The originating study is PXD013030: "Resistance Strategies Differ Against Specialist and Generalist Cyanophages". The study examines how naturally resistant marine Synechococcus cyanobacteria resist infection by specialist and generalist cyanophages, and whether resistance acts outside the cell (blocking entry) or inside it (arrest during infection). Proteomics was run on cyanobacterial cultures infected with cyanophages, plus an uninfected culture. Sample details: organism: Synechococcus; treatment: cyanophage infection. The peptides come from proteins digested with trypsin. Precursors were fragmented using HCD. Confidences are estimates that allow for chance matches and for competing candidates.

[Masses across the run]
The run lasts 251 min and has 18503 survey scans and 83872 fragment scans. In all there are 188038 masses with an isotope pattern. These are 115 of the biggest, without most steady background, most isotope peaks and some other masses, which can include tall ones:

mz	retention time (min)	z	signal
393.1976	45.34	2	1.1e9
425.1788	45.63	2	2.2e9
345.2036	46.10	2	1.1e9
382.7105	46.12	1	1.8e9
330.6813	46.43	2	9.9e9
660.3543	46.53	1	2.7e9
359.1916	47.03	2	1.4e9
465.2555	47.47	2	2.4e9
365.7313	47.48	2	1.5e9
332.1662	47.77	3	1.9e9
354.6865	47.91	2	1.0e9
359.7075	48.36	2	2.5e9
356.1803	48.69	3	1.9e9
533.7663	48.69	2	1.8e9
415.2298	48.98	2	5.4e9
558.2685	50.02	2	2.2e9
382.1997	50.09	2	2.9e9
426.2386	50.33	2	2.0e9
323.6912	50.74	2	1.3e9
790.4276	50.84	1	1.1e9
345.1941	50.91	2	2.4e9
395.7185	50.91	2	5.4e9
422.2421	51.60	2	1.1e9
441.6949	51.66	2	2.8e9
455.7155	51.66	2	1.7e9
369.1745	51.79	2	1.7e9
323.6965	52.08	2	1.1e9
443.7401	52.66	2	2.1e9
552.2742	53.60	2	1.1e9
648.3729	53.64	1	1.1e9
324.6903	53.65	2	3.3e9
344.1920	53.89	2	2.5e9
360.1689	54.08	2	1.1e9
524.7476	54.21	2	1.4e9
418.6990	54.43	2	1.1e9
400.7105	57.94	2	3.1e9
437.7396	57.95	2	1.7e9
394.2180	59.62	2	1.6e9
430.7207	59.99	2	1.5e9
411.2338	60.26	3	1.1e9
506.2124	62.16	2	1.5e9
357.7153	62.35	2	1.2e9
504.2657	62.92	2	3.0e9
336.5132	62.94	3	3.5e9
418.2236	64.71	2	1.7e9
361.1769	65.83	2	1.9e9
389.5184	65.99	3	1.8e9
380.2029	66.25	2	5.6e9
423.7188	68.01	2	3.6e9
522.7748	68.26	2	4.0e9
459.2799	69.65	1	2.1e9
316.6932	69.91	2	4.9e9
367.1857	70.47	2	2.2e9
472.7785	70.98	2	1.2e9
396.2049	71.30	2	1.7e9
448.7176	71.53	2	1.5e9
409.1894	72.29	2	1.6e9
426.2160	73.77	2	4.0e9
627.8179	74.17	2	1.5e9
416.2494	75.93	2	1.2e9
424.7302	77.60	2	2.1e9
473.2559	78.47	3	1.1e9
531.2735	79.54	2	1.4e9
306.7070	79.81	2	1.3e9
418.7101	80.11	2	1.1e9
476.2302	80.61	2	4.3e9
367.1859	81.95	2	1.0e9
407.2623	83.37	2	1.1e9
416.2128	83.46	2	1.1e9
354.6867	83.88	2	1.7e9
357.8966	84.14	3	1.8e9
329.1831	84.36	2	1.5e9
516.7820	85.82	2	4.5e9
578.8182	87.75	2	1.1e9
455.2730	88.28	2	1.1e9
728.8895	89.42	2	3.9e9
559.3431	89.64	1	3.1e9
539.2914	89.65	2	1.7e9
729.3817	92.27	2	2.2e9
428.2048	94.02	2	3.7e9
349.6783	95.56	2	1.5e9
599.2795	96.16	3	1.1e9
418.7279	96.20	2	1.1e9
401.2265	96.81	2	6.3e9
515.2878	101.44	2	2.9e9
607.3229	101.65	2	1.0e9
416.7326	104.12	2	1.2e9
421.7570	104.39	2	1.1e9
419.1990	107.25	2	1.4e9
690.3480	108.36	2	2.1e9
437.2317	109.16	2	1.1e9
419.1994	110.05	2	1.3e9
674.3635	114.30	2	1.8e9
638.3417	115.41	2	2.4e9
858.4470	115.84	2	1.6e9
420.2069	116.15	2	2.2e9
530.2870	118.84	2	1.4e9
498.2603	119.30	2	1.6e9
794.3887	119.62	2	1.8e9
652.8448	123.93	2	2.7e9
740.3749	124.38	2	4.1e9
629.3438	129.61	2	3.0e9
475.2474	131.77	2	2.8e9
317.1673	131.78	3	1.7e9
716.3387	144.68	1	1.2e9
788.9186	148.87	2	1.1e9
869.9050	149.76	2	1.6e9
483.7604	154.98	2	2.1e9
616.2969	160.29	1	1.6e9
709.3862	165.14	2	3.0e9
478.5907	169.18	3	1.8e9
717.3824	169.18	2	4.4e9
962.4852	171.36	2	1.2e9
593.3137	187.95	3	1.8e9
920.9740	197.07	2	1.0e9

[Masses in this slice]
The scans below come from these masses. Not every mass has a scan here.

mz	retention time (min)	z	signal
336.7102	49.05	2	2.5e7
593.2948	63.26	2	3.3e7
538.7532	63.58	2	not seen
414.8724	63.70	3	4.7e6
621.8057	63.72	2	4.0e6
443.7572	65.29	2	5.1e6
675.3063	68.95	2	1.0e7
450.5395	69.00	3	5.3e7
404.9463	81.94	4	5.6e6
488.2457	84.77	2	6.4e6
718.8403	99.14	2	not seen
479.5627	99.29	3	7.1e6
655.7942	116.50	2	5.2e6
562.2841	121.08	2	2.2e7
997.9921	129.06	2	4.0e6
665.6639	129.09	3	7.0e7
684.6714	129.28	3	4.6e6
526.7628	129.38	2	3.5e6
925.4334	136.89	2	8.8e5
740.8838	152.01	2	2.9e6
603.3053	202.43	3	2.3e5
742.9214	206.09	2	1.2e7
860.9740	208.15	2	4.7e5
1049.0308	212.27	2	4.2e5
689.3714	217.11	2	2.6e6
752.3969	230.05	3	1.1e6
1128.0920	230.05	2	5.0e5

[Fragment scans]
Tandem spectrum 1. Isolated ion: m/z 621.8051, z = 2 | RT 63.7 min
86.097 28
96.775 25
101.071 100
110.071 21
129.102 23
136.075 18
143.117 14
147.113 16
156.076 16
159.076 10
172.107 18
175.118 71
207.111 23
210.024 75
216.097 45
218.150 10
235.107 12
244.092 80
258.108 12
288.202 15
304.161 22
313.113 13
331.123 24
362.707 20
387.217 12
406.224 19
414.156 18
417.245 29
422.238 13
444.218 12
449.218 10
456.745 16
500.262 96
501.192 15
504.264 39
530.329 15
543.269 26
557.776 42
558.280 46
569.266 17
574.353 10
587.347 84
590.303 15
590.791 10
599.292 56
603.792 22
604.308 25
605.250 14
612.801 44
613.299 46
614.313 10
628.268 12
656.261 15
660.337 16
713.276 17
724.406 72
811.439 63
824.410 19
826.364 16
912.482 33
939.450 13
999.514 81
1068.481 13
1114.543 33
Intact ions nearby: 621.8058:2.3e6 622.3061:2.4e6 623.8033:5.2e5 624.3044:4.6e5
Identified fragments:
175.118 → y1 +R
304.161 → y2 +E
417.245 → y3 +I
530.329 → y4 +I
587.347 → y5 +G
724.406 → y6 +H
362.707 → y6^2+
811.439 → y7 +S
406.224 → y7^2+
912.482 → y8 +T
456.745 → y8^2+
999.514 → y9 +S
500.262 → y9^2+
1114.543 → y10 +D
557.776 → y10^2+
244.092 → b2 +[+57.0215]-AD
331.123 → b3 +S
656.261 → b6 +TSH
713.276 → b7 +G
826.364 → b8 +I
939.450 → b9 +I
1068.481 → b10 +E
313.113 → b3-H2O
414.156 → b4-H2O
501.192 → b5-H2O
101.071 → a1
216.097 → a2
628.268 → a6
612.801 → precursor-H2O^2+
86.097 → Imm-L/I
110.071 → Imm-H
558.280 → y10^2+ 13C
613.299 → precursor-H2O^2+ 13C
What it could be:
1) [+57.0215]-ADSTSHGIIER, probability 0.90

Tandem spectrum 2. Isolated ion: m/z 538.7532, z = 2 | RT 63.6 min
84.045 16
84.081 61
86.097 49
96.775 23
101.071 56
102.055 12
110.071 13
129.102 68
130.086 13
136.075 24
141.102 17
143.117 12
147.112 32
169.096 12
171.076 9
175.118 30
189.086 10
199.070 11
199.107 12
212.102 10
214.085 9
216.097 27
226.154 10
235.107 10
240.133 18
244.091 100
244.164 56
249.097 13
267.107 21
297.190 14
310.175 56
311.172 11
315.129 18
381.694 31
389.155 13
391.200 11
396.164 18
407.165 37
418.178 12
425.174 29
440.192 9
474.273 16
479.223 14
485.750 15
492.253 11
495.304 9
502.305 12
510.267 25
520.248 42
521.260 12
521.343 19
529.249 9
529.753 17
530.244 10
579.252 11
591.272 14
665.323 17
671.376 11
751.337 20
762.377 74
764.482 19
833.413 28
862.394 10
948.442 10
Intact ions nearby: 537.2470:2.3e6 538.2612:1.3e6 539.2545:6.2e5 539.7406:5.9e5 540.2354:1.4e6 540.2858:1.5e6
Identified fragments:
147.112 → y1 +K
665.323 → y6
762.377 → y7 +P
381.694 → y7^2+
833.413 → y8 +A
948.442 → y9 +D
244.091 → b2 +[+57.0215]-AD
315.129 → b3 +A
129.102 → y1-H2O
130.086 → y1-NH3
101.071 → a1
216.097 → a2
529.753 → precursor-H2O^2+
530.244 → precursor-NH3^2+
84.081 → Imm-K-NH3
86.097 → Imm-L/I
What it could be:
1) [+57.0215]-ADAPSGTC[+57.0215]IK, probability 0.85
2) none of these, probability 0.15

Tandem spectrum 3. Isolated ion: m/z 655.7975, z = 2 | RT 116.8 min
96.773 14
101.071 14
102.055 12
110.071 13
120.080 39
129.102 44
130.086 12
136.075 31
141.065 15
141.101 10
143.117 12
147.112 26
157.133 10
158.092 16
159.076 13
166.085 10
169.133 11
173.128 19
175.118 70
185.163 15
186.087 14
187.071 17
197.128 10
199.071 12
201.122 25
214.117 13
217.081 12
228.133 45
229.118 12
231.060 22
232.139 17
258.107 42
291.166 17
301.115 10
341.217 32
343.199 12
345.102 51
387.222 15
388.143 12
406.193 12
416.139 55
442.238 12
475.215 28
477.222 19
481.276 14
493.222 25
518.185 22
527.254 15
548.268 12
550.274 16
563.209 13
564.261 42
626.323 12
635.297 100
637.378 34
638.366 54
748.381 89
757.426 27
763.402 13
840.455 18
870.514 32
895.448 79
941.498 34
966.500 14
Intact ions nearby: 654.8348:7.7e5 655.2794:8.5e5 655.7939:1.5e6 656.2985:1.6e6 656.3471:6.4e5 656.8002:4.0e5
Identified fragments:
147.112 → y1 +K
291.166 → y3 +SG
406.193 → y4 +D
493.222 → y5 +S
564.261 → y6 +A
635.297 → y7 +A
748.381 → y8 +L
895.448 → y9 +F
231.060 → b2 +DD
345.102 → b3 +N
416.139 → b4 +A
563.209 → b5 +F
129.102 → y1-H2O
130.086 → y1-NH3
475.215 → y5-H2O
388.143 → a4
301.115 → int(DNA)
120.080 → Imm-F
What it could be:
1) DDNAFLAASDSGK, probability 0.99

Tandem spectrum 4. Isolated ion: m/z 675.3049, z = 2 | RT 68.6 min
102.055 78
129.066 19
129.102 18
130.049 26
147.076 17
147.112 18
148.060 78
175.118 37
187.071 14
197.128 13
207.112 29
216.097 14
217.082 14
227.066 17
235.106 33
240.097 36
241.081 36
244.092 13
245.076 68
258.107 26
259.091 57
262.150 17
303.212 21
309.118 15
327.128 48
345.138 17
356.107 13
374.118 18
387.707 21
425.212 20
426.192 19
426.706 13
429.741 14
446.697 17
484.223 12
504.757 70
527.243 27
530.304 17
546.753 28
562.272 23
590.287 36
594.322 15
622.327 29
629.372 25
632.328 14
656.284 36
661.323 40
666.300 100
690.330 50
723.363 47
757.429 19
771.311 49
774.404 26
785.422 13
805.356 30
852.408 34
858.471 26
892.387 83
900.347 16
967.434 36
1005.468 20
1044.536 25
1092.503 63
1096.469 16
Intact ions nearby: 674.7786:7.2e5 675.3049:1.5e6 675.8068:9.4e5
Identified fragments:
175.118 → y1 +R
262.150 → y2 +S
425.212 → y3 +Y
562.272 → y4 +H
690.330 → y6 +GA
805.356 → y7 +D
892.387 → y8 +S
446.697 → y8^2+
1005.468 → y9 +L
1092.503 → y10 +S
546.753 → y10^2+
258.107 → b2 +EQ
345.138 → b3 +S
240.097 → b2-H2O
241.081 → b2-NH3
327.128 → b3-H2O
527.243 → b5-H2O
771.311 → b8-NH3
102.055 → a1
666.300 → precursor-H2O^2+
129.066 → int(GA)
216.097 → int(QS)
244.092 → int(DGA)
What it could be:
1) EQSLSDGAHYSR, probability 0.99

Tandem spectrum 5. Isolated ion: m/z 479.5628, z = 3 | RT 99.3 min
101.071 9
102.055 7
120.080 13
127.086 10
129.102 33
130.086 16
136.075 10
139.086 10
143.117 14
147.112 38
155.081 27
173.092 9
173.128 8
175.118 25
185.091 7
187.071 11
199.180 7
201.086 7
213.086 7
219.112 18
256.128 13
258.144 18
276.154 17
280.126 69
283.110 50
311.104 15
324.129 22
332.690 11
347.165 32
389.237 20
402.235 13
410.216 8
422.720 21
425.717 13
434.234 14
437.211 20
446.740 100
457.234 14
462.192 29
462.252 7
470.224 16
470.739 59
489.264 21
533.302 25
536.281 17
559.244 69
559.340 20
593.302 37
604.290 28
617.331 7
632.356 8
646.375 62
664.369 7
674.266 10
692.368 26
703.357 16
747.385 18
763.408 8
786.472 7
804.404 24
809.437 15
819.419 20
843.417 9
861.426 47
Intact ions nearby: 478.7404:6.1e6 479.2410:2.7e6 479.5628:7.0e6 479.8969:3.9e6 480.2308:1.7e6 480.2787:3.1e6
Identified fragments:
175.118 → y1 +R
347.165 → y3 +GD
462.192 → y4 +D
559.244 → y5 +P
280.126 → y5^2+
674.266 → y6 +D
187.071 → b2 +DA
324.129 → b3 +H
437.211 → b4 +L
219.112 → b4^2+
536.281 → b5 +V
593.302 → b6 +G
692.368 → b7 +V
763.408 → b8 +A
What it could be:
1) DAHLVGVADPDGDR, probability 0.99
Probably co-isolated: M[+15.9949]YSGILEK, 2+, precursor 478.74. Ions: y1 147.112, y2 276.154, b2 311.104, y3 389.237, y5 559.340, y6 646.375, y7 809.437

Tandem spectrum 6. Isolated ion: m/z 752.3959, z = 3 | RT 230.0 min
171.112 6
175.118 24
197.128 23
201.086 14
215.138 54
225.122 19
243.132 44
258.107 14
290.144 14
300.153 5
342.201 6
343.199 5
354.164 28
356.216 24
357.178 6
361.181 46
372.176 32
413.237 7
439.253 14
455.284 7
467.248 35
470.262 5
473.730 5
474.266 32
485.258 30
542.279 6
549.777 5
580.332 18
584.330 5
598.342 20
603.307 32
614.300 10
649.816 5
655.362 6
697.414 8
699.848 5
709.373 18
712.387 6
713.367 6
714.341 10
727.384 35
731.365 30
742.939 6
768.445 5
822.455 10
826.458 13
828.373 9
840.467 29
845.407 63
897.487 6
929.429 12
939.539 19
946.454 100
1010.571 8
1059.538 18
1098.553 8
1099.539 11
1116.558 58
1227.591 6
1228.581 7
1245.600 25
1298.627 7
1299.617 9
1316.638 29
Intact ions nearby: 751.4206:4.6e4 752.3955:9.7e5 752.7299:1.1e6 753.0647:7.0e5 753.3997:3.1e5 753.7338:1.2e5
Identified fragments:
175.118 → y1 +R
290.144 → y2 +D
361.181 → y3 +A
474.266 → y4 +I
603.307 → y5 +E
731.365 → y6 +Q
845.407 → y7 +N
946.454 → y8 +T
473.730 → y8^2+
1059.538 → y9 +L
1116.558 → y10 +G
1245.600 → y11 +E
1316.638 → y12 +A
243.132 → b2 +EI
372.176 → b3 +E
485.258 → b4 +I
598.342 → b5 +I
727.384 → b6 +E
840.467 → b7 +L
939.539 → b8 +V
1010.571 → b9 +A
714.341 → y6-NH3
357.178 → y6-H2O^2+
828.373 → y7-NH3
929.429 → y8-NH3
1098.553 → y10-H2O
1099.539 → y10-NH3
549.777 → y10-H2O^2+
1227.591 → y11-H2O
1228.581 → y11-NH3
614.300 → y11-H2O^2+
1298.627 → y12-H2O
1299.617 → y12-NH3
649.816 → y12-H2O^2+
699.848 → y13-NH3^2+
225.122 → b2-H2O
354.164 → b3-H2O
467.248 → b4-H2O
580.332 → b5-H2O
709.373 → b6-H2O
822.455 → b7-H2O
215.138 → a2
171.112 → int(VA)
201.086 → int(AE)
258.107 → int(QE)
300.153 → int(VAE)
342.201 → int(ELV)
356.216 → int(IEI)
413.237 → int(ELVA)
455.284 → int(IELV)
What it could be:
1) EIEIIELVAEGLTNQEIADR, probability 0.99

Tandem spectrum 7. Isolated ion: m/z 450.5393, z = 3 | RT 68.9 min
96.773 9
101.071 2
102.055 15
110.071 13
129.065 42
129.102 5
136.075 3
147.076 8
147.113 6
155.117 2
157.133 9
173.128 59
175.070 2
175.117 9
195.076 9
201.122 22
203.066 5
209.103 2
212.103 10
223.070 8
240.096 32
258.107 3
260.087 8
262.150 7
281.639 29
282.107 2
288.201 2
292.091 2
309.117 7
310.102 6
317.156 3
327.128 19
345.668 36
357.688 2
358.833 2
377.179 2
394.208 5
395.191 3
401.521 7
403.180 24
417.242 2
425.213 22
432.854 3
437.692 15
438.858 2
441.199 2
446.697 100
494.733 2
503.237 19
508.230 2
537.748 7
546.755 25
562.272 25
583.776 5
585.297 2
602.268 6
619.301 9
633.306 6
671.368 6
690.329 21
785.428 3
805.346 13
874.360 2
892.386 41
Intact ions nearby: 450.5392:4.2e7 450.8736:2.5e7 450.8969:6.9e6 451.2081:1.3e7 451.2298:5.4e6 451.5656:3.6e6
The same neutral mass as scan 4, at another charge and at about the same time. The peaks in common include scan 4's y2, y3, y4, y6, y7, y8, y8^2+ and y10^2+.
Identified fragments:
175.117 → y1 +R
262.150 → y2 +S
425.213 → y3 +Y
562.272 → y4 +H
281.639 → y4^2+
633.306 → y5 +A
317.156 → y5^2+
690.329 → y6 +G
345.668 → y6^2+
805.346 → y7 +D
403.180 → y7^2+
892.386 → y8 +S
446.697 → y8^2+
503.237 → y9^2+ +L
546.755 → y10^2+ +S
258.107 → b2 +EQ
437.692 → y8-H2O^2+
537.748 → y10-H2O^2+
602.268 → y11-NH3^2+
240.096 → b2-H2O
327.128 → b3-H2O
441.199 → b4-NH3
102.055 → a1
129.065 → int(GA)
173.128 → int(SL-CO)
175.070 → int(SD-CO)
201.122 → int(SL)
203.066 → int(SD)
209.103 → int(AH)
260.087 → int(SDG)
101.071 → Imm-Q
110.071 → Imm-H
136.075 → Imm-Y
What it could be:
1) EQSLSDGAHYSR, probability 0.99

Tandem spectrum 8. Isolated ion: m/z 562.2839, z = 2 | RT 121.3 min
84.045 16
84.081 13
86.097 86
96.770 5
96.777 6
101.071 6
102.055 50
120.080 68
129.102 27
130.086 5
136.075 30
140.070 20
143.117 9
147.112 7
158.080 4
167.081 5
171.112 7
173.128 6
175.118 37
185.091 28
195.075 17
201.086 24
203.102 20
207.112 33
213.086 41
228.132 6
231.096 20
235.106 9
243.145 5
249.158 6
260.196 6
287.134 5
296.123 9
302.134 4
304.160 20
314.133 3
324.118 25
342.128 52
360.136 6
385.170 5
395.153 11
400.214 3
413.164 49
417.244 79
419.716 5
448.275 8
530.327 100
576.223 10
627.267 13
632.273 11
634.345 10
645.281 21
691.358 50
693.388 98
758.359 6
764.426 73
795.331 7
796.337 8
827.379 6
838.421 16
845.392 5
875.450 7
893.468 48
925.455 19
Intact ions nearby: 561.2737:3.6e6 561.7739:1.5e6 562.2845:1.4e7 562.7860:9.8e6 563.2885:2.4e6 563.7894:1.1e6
Identified fragments:
175.118 → y1 +R
304.160 → y2 +E
417.244 → y3 +L
530.327 → y4 +I
693.388 → y5 +Y
764.426 → y6 +A
893.468 → y7 +E
231.096 → b2 +ET
360.136 → b3 +E
287.134 → y2-NH3
400.214 → y3-NH3
875.450 → y7-H2O
213.086 → b2-H2O
342.128 → b3-H2O
413.164 → b4-H2O
576.223 → b5-H2O
102.055 → a1
203.102 → a2
201.086 → int(EA)
207.112 → int(AY-CO)
235.106 → int(AY)
302.134 → int(TEA)
84.045 → Imm-E-H2O
86.097 → Imm-L/I
136.075 → Imm-Y
What it could be:
1) ETEAYILER, probability 0.99

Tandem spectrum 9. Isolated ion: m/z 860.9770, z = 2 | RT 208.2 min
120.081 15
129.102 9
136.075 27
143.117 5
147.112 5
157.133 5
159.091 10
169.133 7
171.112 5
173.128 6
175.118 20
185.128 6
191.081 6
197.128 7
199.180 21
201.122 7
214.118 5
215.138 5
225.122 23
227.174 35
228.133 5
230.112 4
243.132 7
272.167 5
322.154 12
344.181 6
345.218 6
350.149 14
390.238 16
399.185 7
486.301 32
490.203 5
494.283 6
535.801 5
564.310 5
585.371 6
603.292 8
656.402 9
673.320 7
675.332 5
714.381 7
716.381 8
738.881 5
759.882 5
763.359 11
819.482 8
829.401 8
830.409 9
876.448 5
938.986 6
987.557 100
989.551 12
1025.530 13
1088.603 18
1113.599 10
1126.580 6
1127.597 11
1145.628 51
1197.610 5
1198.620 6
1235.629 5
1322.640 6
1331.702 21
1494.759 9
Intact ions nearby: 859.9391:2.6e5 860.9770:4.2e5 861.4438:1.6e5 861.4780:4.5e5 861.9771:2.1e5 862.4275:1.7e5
Identified fragments:
175.118 → y1 +R
486.301 → y4 +PTL
585.371 → y5 +V
656.402 → y6 +A
987.557 → y9 +PAY
494.283 → y9^2+
1088.603 → y10 +T
1145.628 → y11 +G
1331.702 → y12 +W
1494.759 → y13 +Y
227.174 → b2 +IL
390.238 → b3 +Y
1235.629 → b11
535.801 → y10-H2O^2+
564.310 → y11-H2O^2+
738.881 → y13-H2O^2+
716.381 → b6-H2O
199.180 → a2
143.117 → int(AV-CO)
169.133 → int(VP-CO)
171.112 → int(AV)
197.128 → int(VP)
215.138 → int(TL)
322.154 → int(YW-CO)
350.149 → int(YW)
136.075 → Imm-Y
159.091 → Imm-W
What it could be:
1) ILYWGTPAYAVPTLR, probability 0.99

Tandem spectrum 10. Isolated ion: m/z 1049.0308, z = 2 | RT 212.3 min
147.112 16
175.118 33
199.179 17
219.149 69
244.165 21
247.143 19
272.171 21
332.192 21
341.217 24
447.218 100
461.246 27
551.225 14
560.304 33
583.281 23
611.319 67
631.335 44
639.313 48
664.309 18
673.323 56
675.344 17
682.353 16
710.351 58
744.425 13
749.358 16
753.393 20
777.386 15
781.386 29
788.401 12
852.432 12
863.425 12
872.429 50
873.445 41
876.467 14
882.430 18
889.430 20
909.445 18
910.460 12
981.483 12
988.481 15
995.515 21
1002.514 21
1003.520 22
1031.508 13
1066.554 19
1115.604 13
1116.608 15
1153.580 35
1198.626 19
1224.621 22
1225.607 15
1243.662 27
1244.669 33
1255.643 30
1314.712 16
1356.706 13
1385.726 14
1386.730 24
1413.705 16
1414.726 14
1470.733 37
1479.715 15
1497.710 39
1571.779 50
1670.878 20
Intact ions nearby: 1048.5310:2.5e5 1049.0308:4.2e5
Identified fragments: none made
What it could be: no reliable match

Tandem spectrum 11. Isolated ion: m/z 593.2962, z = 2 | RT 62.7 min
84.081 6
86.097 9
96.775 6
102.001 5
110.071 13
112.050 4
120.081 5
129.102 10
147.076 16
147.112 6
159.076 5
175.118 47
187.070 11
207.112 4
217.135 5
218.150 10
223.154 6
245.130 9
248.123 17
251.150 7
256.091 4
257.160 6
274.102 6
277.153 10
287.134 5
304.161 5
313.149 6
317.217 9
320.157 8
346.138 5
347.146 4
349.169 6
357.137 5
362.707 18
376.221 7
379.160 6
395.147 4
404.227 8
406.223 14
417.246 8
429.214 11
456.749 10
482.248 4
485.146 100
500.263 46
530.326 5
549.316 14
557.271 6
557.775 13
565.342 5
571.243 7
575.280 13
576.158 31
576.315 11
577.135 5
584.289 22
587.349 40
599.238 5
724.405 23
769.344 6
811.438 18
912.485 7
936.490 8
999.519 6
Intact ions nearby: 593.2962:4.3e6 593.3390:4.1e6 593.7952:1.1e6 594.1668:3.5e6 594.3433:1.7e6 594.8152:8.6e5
Against scan 1, the neutral mass is about 57.02 Da lighter. Shared peaks include that scan's y6^2+, y7, y7^2+, y8, y8^2+, y9, y9^2+ and y10^2+. Shifted by that mass: scan 1's b2 to 187.070, b3 to 274.102, b6 to 599.238, b8 to 769.344.
Identified fragments:
175.118 → y1 +R
304.161 → y2 +E
417.246 → y3 +I
530.326 → y4 +I
587.349 → y5 +G
724.405 → y6 +H
362.707 → y6^2+
811.438 → y7 +S
406.223 → y7^2+
912.485 → y8 +T
456.749 → y8^2+
999.519 → y9 +S
500.263 → y9^2+
557.775 → y10^2+ +D
187.070 → b2 +AD
274.102 → b3 +S
599.238 → b6 +TSH
769.344 → b8 +GI
287.134 → y2-NH3
256.091 → b3-H2O
357.137 → b4-H2O
159.076 → a2
571.243 → a6
584.289 → precursor-H2O^2+
86.097 → Imm-L/I
110.071 → Imm-H
What it could be:
1) ADSTSHGIIER, probability 0.99

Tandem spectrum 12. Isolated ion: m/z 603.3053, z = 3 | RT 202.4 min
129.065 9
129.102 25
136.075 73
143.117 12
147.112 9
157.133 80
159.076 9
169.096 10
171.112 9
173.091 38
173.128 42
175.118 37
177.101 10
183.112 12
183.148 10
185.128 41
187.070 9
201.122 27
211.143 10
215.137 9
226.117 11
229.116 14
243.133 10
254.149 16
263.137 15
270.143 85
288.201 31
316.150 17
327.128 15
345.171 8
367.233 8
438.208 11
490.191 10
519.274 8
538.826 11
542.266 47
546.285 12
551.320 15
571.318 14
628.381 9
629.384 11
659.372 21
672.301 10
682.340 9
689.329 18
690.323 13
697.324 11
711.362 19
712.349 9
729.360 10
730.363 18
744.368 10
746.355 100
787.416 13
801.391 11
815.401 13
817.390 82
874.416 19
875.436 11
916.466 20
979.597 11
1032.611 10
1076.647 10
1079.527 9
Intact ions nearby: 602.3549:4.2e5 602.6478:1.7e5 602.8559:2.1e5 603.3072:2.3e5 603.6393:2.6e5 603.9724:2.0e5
Identified fragments:
175.118 → y1 +R
288.201 → y2 +L
787.416 → y7
916.466 → y8 +E
1079.527 → y9 +Y
185.128 → b2 +AL
817.390 → b16^2+
254.149 → b3-H2O
367.233 → b4-H2O
711.362 → b8-H2O
874.416 → b9-H2O
157.133 → a2
316.150 → int(SID)
136.075 → Imm-Y
What it could be:
1) ALSIDAGTYEAGFSHLR, probability 0.75
2) none of these, probability 0.25

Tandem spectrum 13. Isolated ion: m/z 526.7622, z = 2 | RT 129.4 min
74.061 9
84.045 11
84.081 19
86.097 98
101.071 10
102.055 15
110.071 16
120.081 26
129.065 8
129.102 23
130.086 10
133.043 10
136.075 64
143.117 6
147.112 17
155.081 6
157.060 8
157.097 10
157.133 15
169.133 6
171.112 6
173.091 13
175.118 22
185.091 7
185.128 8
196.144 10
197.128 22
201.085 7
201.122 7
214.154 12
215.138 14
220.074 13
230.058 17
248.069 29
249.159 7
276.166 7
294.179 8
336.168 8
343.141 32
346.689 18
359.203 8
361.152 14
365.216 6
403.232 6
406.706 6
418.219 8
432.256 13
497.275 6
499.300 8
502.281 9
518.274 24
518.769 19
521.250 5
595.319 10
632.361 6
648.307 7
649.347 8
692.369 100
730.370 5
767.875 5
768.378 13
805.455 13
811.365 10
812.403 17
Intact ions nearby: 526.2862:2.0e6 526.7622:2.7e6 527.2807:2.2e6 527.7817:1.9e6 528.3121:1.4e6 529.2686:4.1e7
Identified fragments:
175.118 → y1 +R
432.256 → y4 +GLS
595.319 → y5 +Y
692.369 → y6 +P
346.689 → y6^2+
805.455 → y7 +L
403.232 → y7^2+
248.069 → b2 +C[+57.0215]S
361.152 → b3 +L
230.058 → b2-H2O
343.141 → b3-H2O
133.043 → a1
220.074 → a2
143.117 → int(GL-CO)
171.112 → int(GL)
201.122 → int(SL)
86.097 → Imm-L/I
136.075 → Imm-Y
What it could be:
1) C[+57.0215]SLPYGLSR, probability 0.99

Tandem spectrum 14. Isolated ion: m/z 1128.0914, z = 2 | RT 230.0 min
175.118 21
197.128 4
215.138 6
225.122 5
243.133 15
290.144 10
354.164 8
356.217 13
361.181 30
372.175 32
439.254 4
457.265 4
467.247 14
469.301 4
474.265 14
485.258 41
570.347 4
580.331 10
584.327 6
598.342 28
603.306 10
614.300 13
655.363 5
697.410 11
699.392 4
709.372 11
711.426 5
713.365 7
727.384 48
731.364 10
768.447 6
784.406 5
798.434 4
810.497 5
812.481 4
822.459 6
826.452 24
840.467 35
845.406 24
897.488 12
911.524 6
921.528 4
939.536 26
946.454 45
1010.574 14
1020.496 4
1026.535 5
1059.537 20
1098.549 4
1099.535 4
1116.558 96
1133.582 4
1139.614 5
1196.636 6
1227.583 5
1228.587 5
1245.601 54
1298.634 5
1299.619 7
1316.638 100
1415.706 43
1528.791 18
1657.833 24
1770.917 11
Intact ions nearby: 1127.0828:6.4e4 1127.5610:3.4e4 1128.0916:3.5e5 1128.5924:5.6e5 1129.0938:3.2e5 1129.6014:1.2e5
The same neutral mass as scan 6, at another charge and at about the same time. The peaks in common include that scan's y5, y6, y7, y8, y9, y10, y11 and y12.
Identified fragments:
175.118 → y1 +R
290.144 → y2 +D
361.181 → y3 +A
474.265 → y4 +I
603.306 → y5 +E
731.364 → y6 +Q
845.406 → y7 +N
946.454 → y8 +T
1059.537 → y9 +L
1116.558 → y10 +G
1245.601 → y11 +E
1316.638 → y12 +A
1415.706 → y13 +V
1528.791 → y14 +L
1657.833 → y15 +E
1770.917 → y16 +I
243.133 → b2 +EI
372.175 → b3 +E
485.258 → b4 +I
598.342 → b5 +I
727.384 → b6 +E
840.467 → b7 +L
939.536 → b8 +V
1010.574 → b9 +A
1139.614 → b10 +E
1196.636 → b11 +G
1098.549 → y10-H2O
1099.535 → y10-NH3
1227.583 → y11-H2O
614.300 → y11-H2O^2+
1298.634 → y12-H2O
1299.619 → y12-NH3
225.122 → b2-H2O
354.164 → b3-H2O
467.247 → b4-H2O
580.331 → b5-H2O
709.372 → b6-H2O
822.459 → b7-H2O
921.528 → b8-H2O
215.138 → a2
457.265 → a4
570.347 → a5
699.392 → a6
356.217 → int(IEI)
469.301 → int(IEII)
1228.587 → y11-H2O 13C
What it could be:
1) EIEIIELVAEGLTNQEIADR, probability 0.99

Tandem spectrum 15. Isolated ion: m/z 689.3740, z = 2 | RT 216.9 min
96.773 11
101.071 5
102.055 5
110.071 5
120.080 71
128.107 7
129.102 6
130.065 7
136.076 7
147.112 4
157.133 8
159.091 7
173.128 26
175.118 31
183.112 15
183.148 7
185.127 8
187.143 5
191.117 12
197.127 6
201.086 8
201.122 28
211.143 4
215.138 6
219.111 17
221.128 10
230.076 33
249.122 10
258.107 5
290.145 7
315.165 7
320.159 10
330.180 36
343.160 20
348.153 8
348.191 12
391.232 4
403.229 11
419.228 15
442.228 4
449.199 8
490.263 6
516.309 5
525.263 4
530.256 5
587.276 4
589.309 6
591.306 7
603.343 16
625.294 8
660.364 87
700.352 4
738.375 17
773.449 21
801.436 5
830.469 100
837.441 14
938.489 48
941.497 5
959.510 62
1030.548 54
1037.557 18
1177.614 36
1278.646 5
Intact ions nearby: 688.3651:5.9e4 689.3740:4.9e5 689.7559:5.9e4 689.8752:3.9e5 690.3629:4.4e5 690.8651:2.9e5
Identified fragments:
175.118 → y1 +R
290.145 → y2 +D
403.229 → y3 +L
516.309 → y4 +L
603.343 → y5 +S
660.364 → y6 +G
773.449 → y7 +L
830.469 → y8 +G
959.510 → y9 +E
1030.548 → y10 +A
1177.614 → y11 +F
589.309 → y11^2+
201.122 → b2 +VT
348.191 → b3 +F
419.228 → b4 +A
941.497 → y9-H2O
183.112 → b2-H2O
330.180 → b3-H2O
530.256 → b5-H2O
587.276 → b6-H2O
173.128 → a2
391.232 → a4
191.117 → int(FA-CO)
201.086 → int(AE)
219.111 → int(FA)
221.128 → int(TF-CO)
249.122 → int(TF)
258.107 → int(AEG)
315.165 → int(GLGS)
320.159 → int(TFA)
348.153 → int(FAE)
449.199 → int(TFAE)
102.055 → Imm-E
120.080 → Imm-F
What it could be:
1) VTFAEGLGSLLDR, probability 0.99
Probably co-isolated: DNLVTVIESAYR, 2+, precursor 690.36. Ions: b2 230.076, b3 343.160, b4 442.228, y5 625.294, y6 738.375, y7 837.441, y8 938.489, y9 1037.557

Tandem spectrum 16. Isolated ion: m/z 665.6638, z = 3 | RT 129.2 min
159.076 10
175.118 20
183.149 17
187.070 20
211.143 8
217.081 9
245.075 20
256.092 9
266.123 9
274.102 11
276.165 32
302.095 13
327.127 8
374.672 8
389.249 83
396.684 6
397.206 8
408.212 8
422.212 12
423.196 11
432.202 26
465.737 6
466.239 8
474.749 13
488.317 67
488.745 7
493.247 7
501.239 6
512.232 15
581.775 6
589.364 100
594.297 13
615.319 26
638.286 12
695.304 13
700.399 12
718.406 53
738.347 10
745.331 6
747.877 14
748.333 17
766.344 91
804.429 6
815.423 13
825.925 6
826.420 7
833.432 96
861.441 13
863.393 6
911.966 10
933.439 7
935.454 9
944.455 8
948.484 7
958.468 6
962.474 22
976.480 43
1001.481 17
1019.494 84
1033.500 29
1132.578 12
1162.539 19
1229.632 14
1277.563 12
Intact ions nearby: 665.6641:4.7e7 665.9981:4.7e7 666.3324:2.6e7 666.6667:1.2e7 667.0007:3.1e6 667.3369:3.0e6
Identified fragments:
175.118 → y1 +R
276.165 → y2 +T
389.249 → y3 +L
488.317 → y4 +V
589.364 → y5 +T
718.406 → y6 +E
833.432 → y7 +D
962.474 → y8 +E
1019.494 → y9 +G
1132.578 → y10 +L
1229.632 → y11 +P
615.319 → y11^2+
747.877 → y14^2+ +HGA
825.925 → y16^2+ +GV
861.441 → y17^2+ +A
911.966 → y18^2+ +T
274.102 → b3 +GDT
638.286 → b7
695.304 → b8 +G
766.344 → b9 +A
863.393 → b10 +P
432.202 → b10^2+
976.480 → b11 +L
488.745 → b11^2+
1033.500 → b12 +G
1162.539 → b13 +E
581.775 → b13^2+
1277.563 → b14 +D
700.399 → y6-H2O
815.423 → y7-H2O
408.212 → y7-H2O^2+
944.455 → y8-H2O
1001.481 → y9-H2O
256.092 → b3-H2O
327.127 → b4-H2O
748.333 → b9-H2O
374.672 → b9-H2O^2+
423.196 → b10-H2O^2+
958.468 → b11-H2O
745.331 → b16-H2O^2+
738.347 → a9
948.484 → a11
159.076 → int(GE-CO)
183.149 → int(PL-CO)
187.070 → int(GE)
211.143 → int(PL)
217.081 → int(DT)
245.075 → int(ED)
266.123 → int(HGA)
302.095 → int(GED)
397.206 → int(PLGE)
512.232 → int(PLGED)
826.420 → y16^2+ 13C
What it could be:
1) GDTAGVHGAPLGEDETVLTR, probability 0.99

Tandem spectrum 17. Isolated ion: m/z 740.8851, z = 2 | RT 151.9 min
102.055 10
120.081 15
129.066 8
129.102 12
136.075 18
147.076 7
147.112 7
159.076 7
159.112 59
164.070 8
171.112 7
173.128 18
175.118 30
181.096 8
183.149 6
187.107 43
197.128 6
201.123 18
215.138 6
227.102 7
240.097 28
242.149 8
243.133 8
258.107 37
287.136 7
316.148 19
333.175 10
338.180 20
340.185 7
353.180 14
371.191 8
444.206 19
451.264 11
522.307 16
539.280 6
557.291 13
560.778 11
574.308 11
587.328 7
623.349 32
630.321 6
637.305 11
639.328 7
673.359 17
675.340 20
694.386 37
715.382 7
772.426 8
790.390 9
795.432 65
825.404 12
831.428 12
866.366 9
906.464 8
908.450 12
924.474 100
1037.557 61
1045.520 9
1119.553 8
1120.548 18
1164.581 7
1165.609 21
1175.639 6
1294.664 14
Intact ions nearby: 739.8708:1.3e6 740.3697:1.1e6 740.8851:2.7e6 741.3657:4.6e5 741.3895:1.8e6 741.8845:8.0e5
Identified fragments:
175.118 → y1 +R
338.180 → y2 +Y
451.264 → y3 +I
623.349 → y5 +TA
694.386 → y6 +A
795.432 → y7 +T
924.474 → y8 +E
1037.557 → y9 +L
1165.609 → y10 +Q
1294.664 → y11 +E
187.107 → b2 +SV
316.148 → b3 +E
444.206 → b4 +Q
557.291 → b5 +L
906.464 → y8-H2O
574.308 → y10-H2O^2+
539.280 → b5-H2O
159.112 → a2
215.138 → int(LE-CO)
240.097 → int(EQ-H2O)
242.149 → int(QL)
243.133 → int(LE)
258.107 → int(EQ)
353.180 → int(EQL-H2O)
371.191 → int(EQL)
102.055 → Imm-E
136.075 → Imm-Y
What it could be:
1) SVEQLETATAIYR, probability 0.99

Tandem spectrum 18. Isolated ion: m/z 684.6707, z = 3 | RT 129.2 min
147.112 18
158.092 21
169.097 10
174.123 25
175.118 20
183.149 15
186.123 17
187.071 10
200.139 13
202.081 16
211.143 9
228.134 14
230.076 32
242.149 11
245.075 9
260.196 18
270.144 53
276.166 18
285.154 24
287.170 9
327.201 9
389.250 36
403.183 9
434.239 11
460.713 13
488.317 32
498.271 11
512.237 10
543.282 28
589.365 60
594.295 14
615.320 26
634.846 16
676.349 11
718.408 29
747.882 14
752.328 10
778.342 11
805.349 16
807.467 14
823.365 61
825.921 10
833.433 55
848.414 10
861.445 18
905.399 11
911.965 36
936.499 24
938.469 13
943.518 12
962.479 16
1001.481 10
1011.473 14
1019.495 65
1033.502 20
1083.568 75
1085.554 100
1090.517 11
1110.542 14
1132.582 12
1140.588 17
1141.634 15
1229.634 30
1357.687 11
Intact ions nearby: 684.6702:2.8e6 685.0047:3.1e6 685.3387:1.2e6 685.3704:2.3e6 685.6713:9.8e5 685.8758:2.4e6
Against scan 16, the neutral mass is about 57.02 Da heavier. The peaks in common include that scan's y9, y10, y11, y11^2+, y14^2+, y16^2+, y17^2+ and y18^2+. Shifted by that mass, divided by the ion's charge: that scan's b8 to 752.328, b9 to 823.365, b10^2+ to 460.713, b11 to 1033.502, b12 to 1090.517.
Identified fragments:
175.118 → y1 +R
276.166 → y2 +T
389.250 → y3 +L
488.317 → y4 +V
589.365 → y5 +T
718.408 → y6 +E
833.433 → y7 +D
962.479 → y8 +E
1019.495 → y9 +G
1132.582 → y10 +L
1229.634 → y11 +P
615.320 → y11^2+
1357.687 → y13 +GA
747.882 → y14^2+ +H
825.921 → y16^2+ +GV
861.445 → y17^2+ +A
911.965 → y18^2+ +T
230.076 → b2 +[+57.0215]-GD
752.328 → b8
823.365 → b9 +A
460.713 → b10^2+ +P
1033.502 → b11 +L
1090.517 → b12 +G
158.092 → y1-NH3
186.123 → y3-H2O^2+
1001.481 → y9-H2O
805.349 → b9-H2O
403.183 → b9-H2O^2+
202.081 → a2
169.097 → int(AP)
183.149 → int(PL-CO)
187.071 → int(GE)
211.143 → int(PL)
228.134 → int(AGV)
245.075 → int(ED)
512.237 → int(PLGED)
What it could be:
1) [+57.0215]-GDTAGVHGAPLGEDETVLTR, probability 0.55
2) GD[+57.0215]TAGVHGAPLGEDETVLTR, probability 0.15
3) none of these, probability 0.30
Positional isomers that this scan does not fully resolve.

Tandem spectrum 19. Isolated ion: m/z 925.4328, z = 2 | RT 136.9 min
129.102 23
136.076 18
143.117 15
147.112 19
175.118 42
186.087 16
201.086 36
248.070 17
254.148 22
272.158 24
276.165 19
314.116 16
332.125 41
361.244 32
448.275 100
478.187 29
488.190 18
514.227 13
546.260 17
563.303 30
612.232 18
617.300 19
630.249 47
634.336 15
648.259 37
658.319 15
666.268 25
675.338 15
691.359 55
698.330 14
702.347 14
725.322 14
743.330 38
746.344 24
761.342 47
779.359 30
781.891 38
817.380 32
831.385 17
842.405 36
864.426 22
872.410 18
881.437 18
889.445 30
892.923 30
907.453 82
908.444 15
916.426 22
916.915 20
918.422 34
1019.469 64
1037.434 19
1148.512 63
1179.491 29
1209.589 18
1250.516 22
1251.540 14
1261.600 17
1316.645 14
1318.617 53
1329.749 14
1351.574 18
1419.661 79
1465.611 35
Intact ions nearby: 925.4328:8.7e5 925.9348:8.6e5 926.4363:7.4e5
Identified fragments:
175.118 → y1 +R
546.260 → y4 +DQQ
617.300 → y5 +A
746.344 → y6 +E
817.380 → y7 +A
918.422 → y8 +T
1019.469 → y9 +T
1148.512 → y10 +E
1261.600 → y11 +L
1318.617 → y12 +G
1419.661 → y13 +T
201.086 → b2 +EA
332.125 → b3 +M
702.347 → b7
831.385 → b8 +E
314.116 → b3-H2O
514.227 → b5-H2O
916.426 → precursor-H2O^2+
916.915 → precursor-NH3^2+
254.148 → int(TGL-H2O)
272.158 → int(TGL)
What it could be:
1) EAMVTGLETTAEADQQR, probability 0.99

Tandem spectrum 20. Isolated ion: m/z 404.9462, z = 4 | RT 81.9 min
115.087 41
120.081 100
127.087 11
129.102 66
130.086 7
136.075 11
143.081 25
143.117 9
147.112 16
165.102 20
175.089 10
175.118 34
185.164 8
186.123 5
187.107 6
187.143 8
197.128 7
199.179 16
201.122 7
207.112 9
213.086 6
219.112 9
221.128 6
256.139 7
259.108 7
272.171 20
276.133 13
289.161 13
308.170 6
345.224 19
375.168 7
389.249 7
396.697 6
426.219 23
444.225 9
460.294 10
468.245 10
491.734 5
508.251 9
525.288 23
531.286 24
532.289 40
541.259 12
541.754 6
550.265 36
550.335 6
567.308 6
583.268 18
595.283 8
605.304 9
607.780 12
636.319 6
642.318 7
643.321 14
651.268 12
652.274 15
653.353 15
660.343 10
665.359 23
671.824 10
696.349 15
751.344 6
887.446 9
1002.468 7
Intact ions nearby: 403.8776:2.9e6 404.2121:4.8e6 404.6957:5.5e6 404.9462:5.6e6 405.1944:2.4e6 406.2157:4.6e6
Identified fragments:
175.118 → y1 +R
289.161 → y2 +N
426.219 → y3 +H
525.288 → y4 +V
887.446 → y7 +SFQ
444.225 → y7^2+
1002.468 → y8 +D
550.265 → y9^2+ +P
607.780 → y10^2+ +D
671.824 → y11^2+ +K
143.081 → b2 +AA
636.319 → y5-NH3
541.259 → y9-H2O^2+
541.754 → y9-NH3^2+
115.087 → a2
375.168 → int(MKD)
120.081 → Imm-F
What it could be:
1) AAMKDPDSFQVHNR with an M+1 precursor, probability 0.99

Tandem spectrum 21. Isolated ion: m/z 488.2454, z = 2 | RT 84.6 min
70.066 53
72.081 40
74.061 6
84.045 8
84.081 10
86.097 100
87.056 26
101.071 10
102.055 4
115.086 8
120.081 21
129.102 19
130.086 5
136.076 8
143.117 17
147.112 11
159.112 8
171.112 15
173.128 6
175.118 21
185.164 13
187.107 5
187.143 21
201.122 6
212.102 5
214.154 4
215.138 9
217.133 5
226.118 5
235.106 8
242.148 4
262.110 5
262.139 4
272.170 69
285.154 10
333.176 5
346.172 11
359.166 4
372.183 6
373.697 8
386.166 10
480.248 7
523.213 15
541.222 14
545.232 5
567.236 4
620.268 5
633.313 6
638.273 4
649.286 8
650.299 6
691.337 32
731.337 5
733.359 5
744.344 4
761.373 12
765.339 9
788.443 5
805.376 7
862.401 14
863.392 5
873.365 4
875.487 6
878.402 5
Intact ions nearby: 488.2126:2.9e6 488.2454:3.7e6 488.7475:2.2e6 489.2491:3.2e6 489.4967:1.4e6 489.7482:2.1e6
Identified fragments:
147.112 → y1 +K
262.139 → y2 +D
333.176 → y3 +A
480.248 → y4 +F
691.337 → y6 +PN
346.172 → y6^2+
805.376 → y7 +N
862.401 → y8 +G
171.112 → b2 +LG
285.154 → b3 +N
129.102 → y1-H2O
130.086 → y1-NH3
143.117 → a2
545.232 → int(PNFAD)
70.066 → Imm-P
84.081 → Imm-K-NH3
86.097 → Imm-L/I
87.056 → Imm-N
120.081 → Imm-F
What it could be:
1) LGNPNFADK, probability 0.99

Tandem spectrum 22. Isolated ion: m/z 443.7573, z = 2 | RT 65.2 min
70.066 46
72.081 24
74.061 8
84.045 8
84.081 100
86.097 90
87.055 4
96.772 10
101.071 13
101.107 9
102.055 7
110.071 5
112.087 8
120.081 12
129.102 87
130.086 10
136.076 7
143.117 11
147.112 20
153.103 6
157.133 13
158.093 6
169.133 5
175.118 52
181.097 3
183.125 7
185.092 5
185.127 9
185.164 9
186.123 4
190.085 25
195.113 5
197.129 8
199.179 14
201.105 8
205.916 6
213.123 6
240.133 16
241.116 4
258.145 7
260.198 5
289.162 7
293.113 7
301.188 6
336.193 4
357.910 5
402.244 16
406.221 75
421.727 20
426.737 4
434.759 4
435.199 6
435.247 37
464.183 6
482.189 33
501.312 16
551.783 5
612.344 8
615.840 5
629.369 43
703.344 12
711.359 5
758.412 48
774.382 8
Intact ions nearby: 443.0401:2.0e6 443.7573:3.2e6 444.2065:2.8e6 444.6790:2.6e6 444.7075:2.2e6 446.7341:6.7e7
Identified fragments:
175.118 → y1 +R
289.162 → y2 +N
402.244 → y3 +L
501.312 → y4 +V
629.369 → y5 +Q
758.412 → y6 +E
258.145 → b2 +KE
158.093 → y1-NH3
612.344 → y5-NH3
240.133 → b2-H2O
241.116 → b2-NH3
101.107 → a1
435.247 → precursor-NH3^2+
72.081 → Imm-V
84.045 → Imm-E-H2O
84.081 → Imm-K-NH3
86.097 → Imm-L/I
87.055 → Imm-N
101.071 → Imm-Q
102.055 → Imm-E
112.087 → Imm-R-NH3
What it could be:
1) KEQVLNR, probability 0.99

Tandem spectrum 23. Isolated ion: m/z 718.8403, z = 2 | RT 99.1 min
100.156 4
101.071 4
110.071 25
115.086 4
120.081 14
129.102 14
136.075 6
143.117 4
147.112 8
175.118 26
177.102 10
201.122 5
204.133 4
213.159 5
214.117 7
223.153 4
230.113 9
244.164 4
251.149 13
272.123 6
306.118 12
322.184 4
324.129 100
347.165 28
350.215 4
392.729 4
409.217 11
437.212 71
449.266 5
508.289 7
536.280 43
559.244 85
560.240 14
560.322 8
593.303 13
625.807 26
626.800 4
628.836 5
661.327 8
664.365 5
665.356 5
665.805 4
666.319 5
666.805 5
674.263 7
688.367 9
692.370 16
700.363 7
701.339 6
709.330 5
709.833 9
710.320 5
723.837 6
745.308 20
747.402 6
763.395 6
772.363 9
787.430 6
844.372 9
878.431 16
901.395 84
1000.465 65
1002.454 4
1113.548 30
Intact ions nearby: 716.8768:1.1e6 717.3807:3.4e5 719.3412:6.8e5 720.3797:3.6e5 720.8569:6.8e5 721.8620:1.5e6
The same neutral mass as scan 5, in a different charge state and at about the same time. The peaks in common include scan 5's b3, b4, b5, b6, b7, y1, y3 and y5.
Identified fragments:
175.118 → y1 +R
347.165 → y3 +GD
559.244 → y5 +PD
745.308 → y7 +AD
844.372 → y8 +V
901.395 → y9 +G
1000.465 → y10 +V
1113.548 → y11 +L
625.807 → y12^2+ +H
661.327 → y13^2+ +A
324.129 → b3 +DAH
437.212 → b4 +L
536.280 → b5 +V
593.303 → b6 +G
692.370 → b7 +V
878.431 → b9 +AD
306.118 → b3-H2O
409.217 → a4
508.289 → a5
709.833 → precursor-H2O^2+
710.320 → precursor-NH3^2+
213.159 → int(LV)
223.153 → int(HL-CO)
251.149 → int(HL)
322.184 → int(AHL)
350.215 → int(HLV)
110.071 → Imm-H
What it could be:
1) DAHLVGVADPDGDR, probability 0.99

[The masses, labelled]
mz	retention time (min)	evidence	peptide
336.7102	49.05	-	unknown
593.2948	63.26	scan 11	ADSTSHGIIER
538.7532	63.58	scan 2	[+57.0215]-ADAPSGTC[+57.0215]IK
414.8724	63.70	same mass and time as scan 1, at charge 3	[+57.0215]-ADSTSHGIIER
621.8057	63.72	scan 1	[+57.0215]-ADSTSHGIIER
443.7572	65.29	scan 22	KEQVLNR
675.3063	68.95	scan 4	EQSLSDGAHYSR
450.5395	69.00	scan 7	EQSLSDGAHYSR
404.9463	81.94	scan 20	AAMKDPDSFQVHNR with an M+1 precursor
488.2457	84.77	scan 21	LGNPNFADK
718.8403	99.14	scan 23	DAHLVGVADPDGDR
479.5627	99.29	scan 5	DAHLVGVADPDGDR
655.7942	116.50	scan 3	DDNAFLAASDSGK
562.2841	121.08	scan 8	ETEAYILER
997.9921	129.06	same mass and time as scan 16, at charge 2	GDTAGVHGAPLGEDETVLTR
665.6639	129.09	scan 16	GDTAGVHGAPLGEDETVLTR
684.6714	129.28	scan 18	[+57.0215]-GDTAGVHGAPLGEDETVLTR (uncertain)
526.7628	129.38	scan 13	C[+57.0215]SLPYGLSR
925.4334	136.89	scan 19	EAMVTGLETTAEADQQR
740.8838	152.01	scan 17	SVEQLETATAIYR
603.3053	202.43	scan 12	ALSIDAGTYEAGFSHLR (uncertain)
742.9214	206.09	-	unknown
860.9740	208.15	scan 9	ILYWGTPAYAVPTLR
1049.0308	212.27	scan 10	unknown
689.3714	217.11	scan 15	VTFAEGLGSLLDR
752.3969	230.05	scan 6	EIEIIELVAEGLTNQEIADR
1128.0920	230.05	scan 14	EIEIIELVAEGLTNQEIADR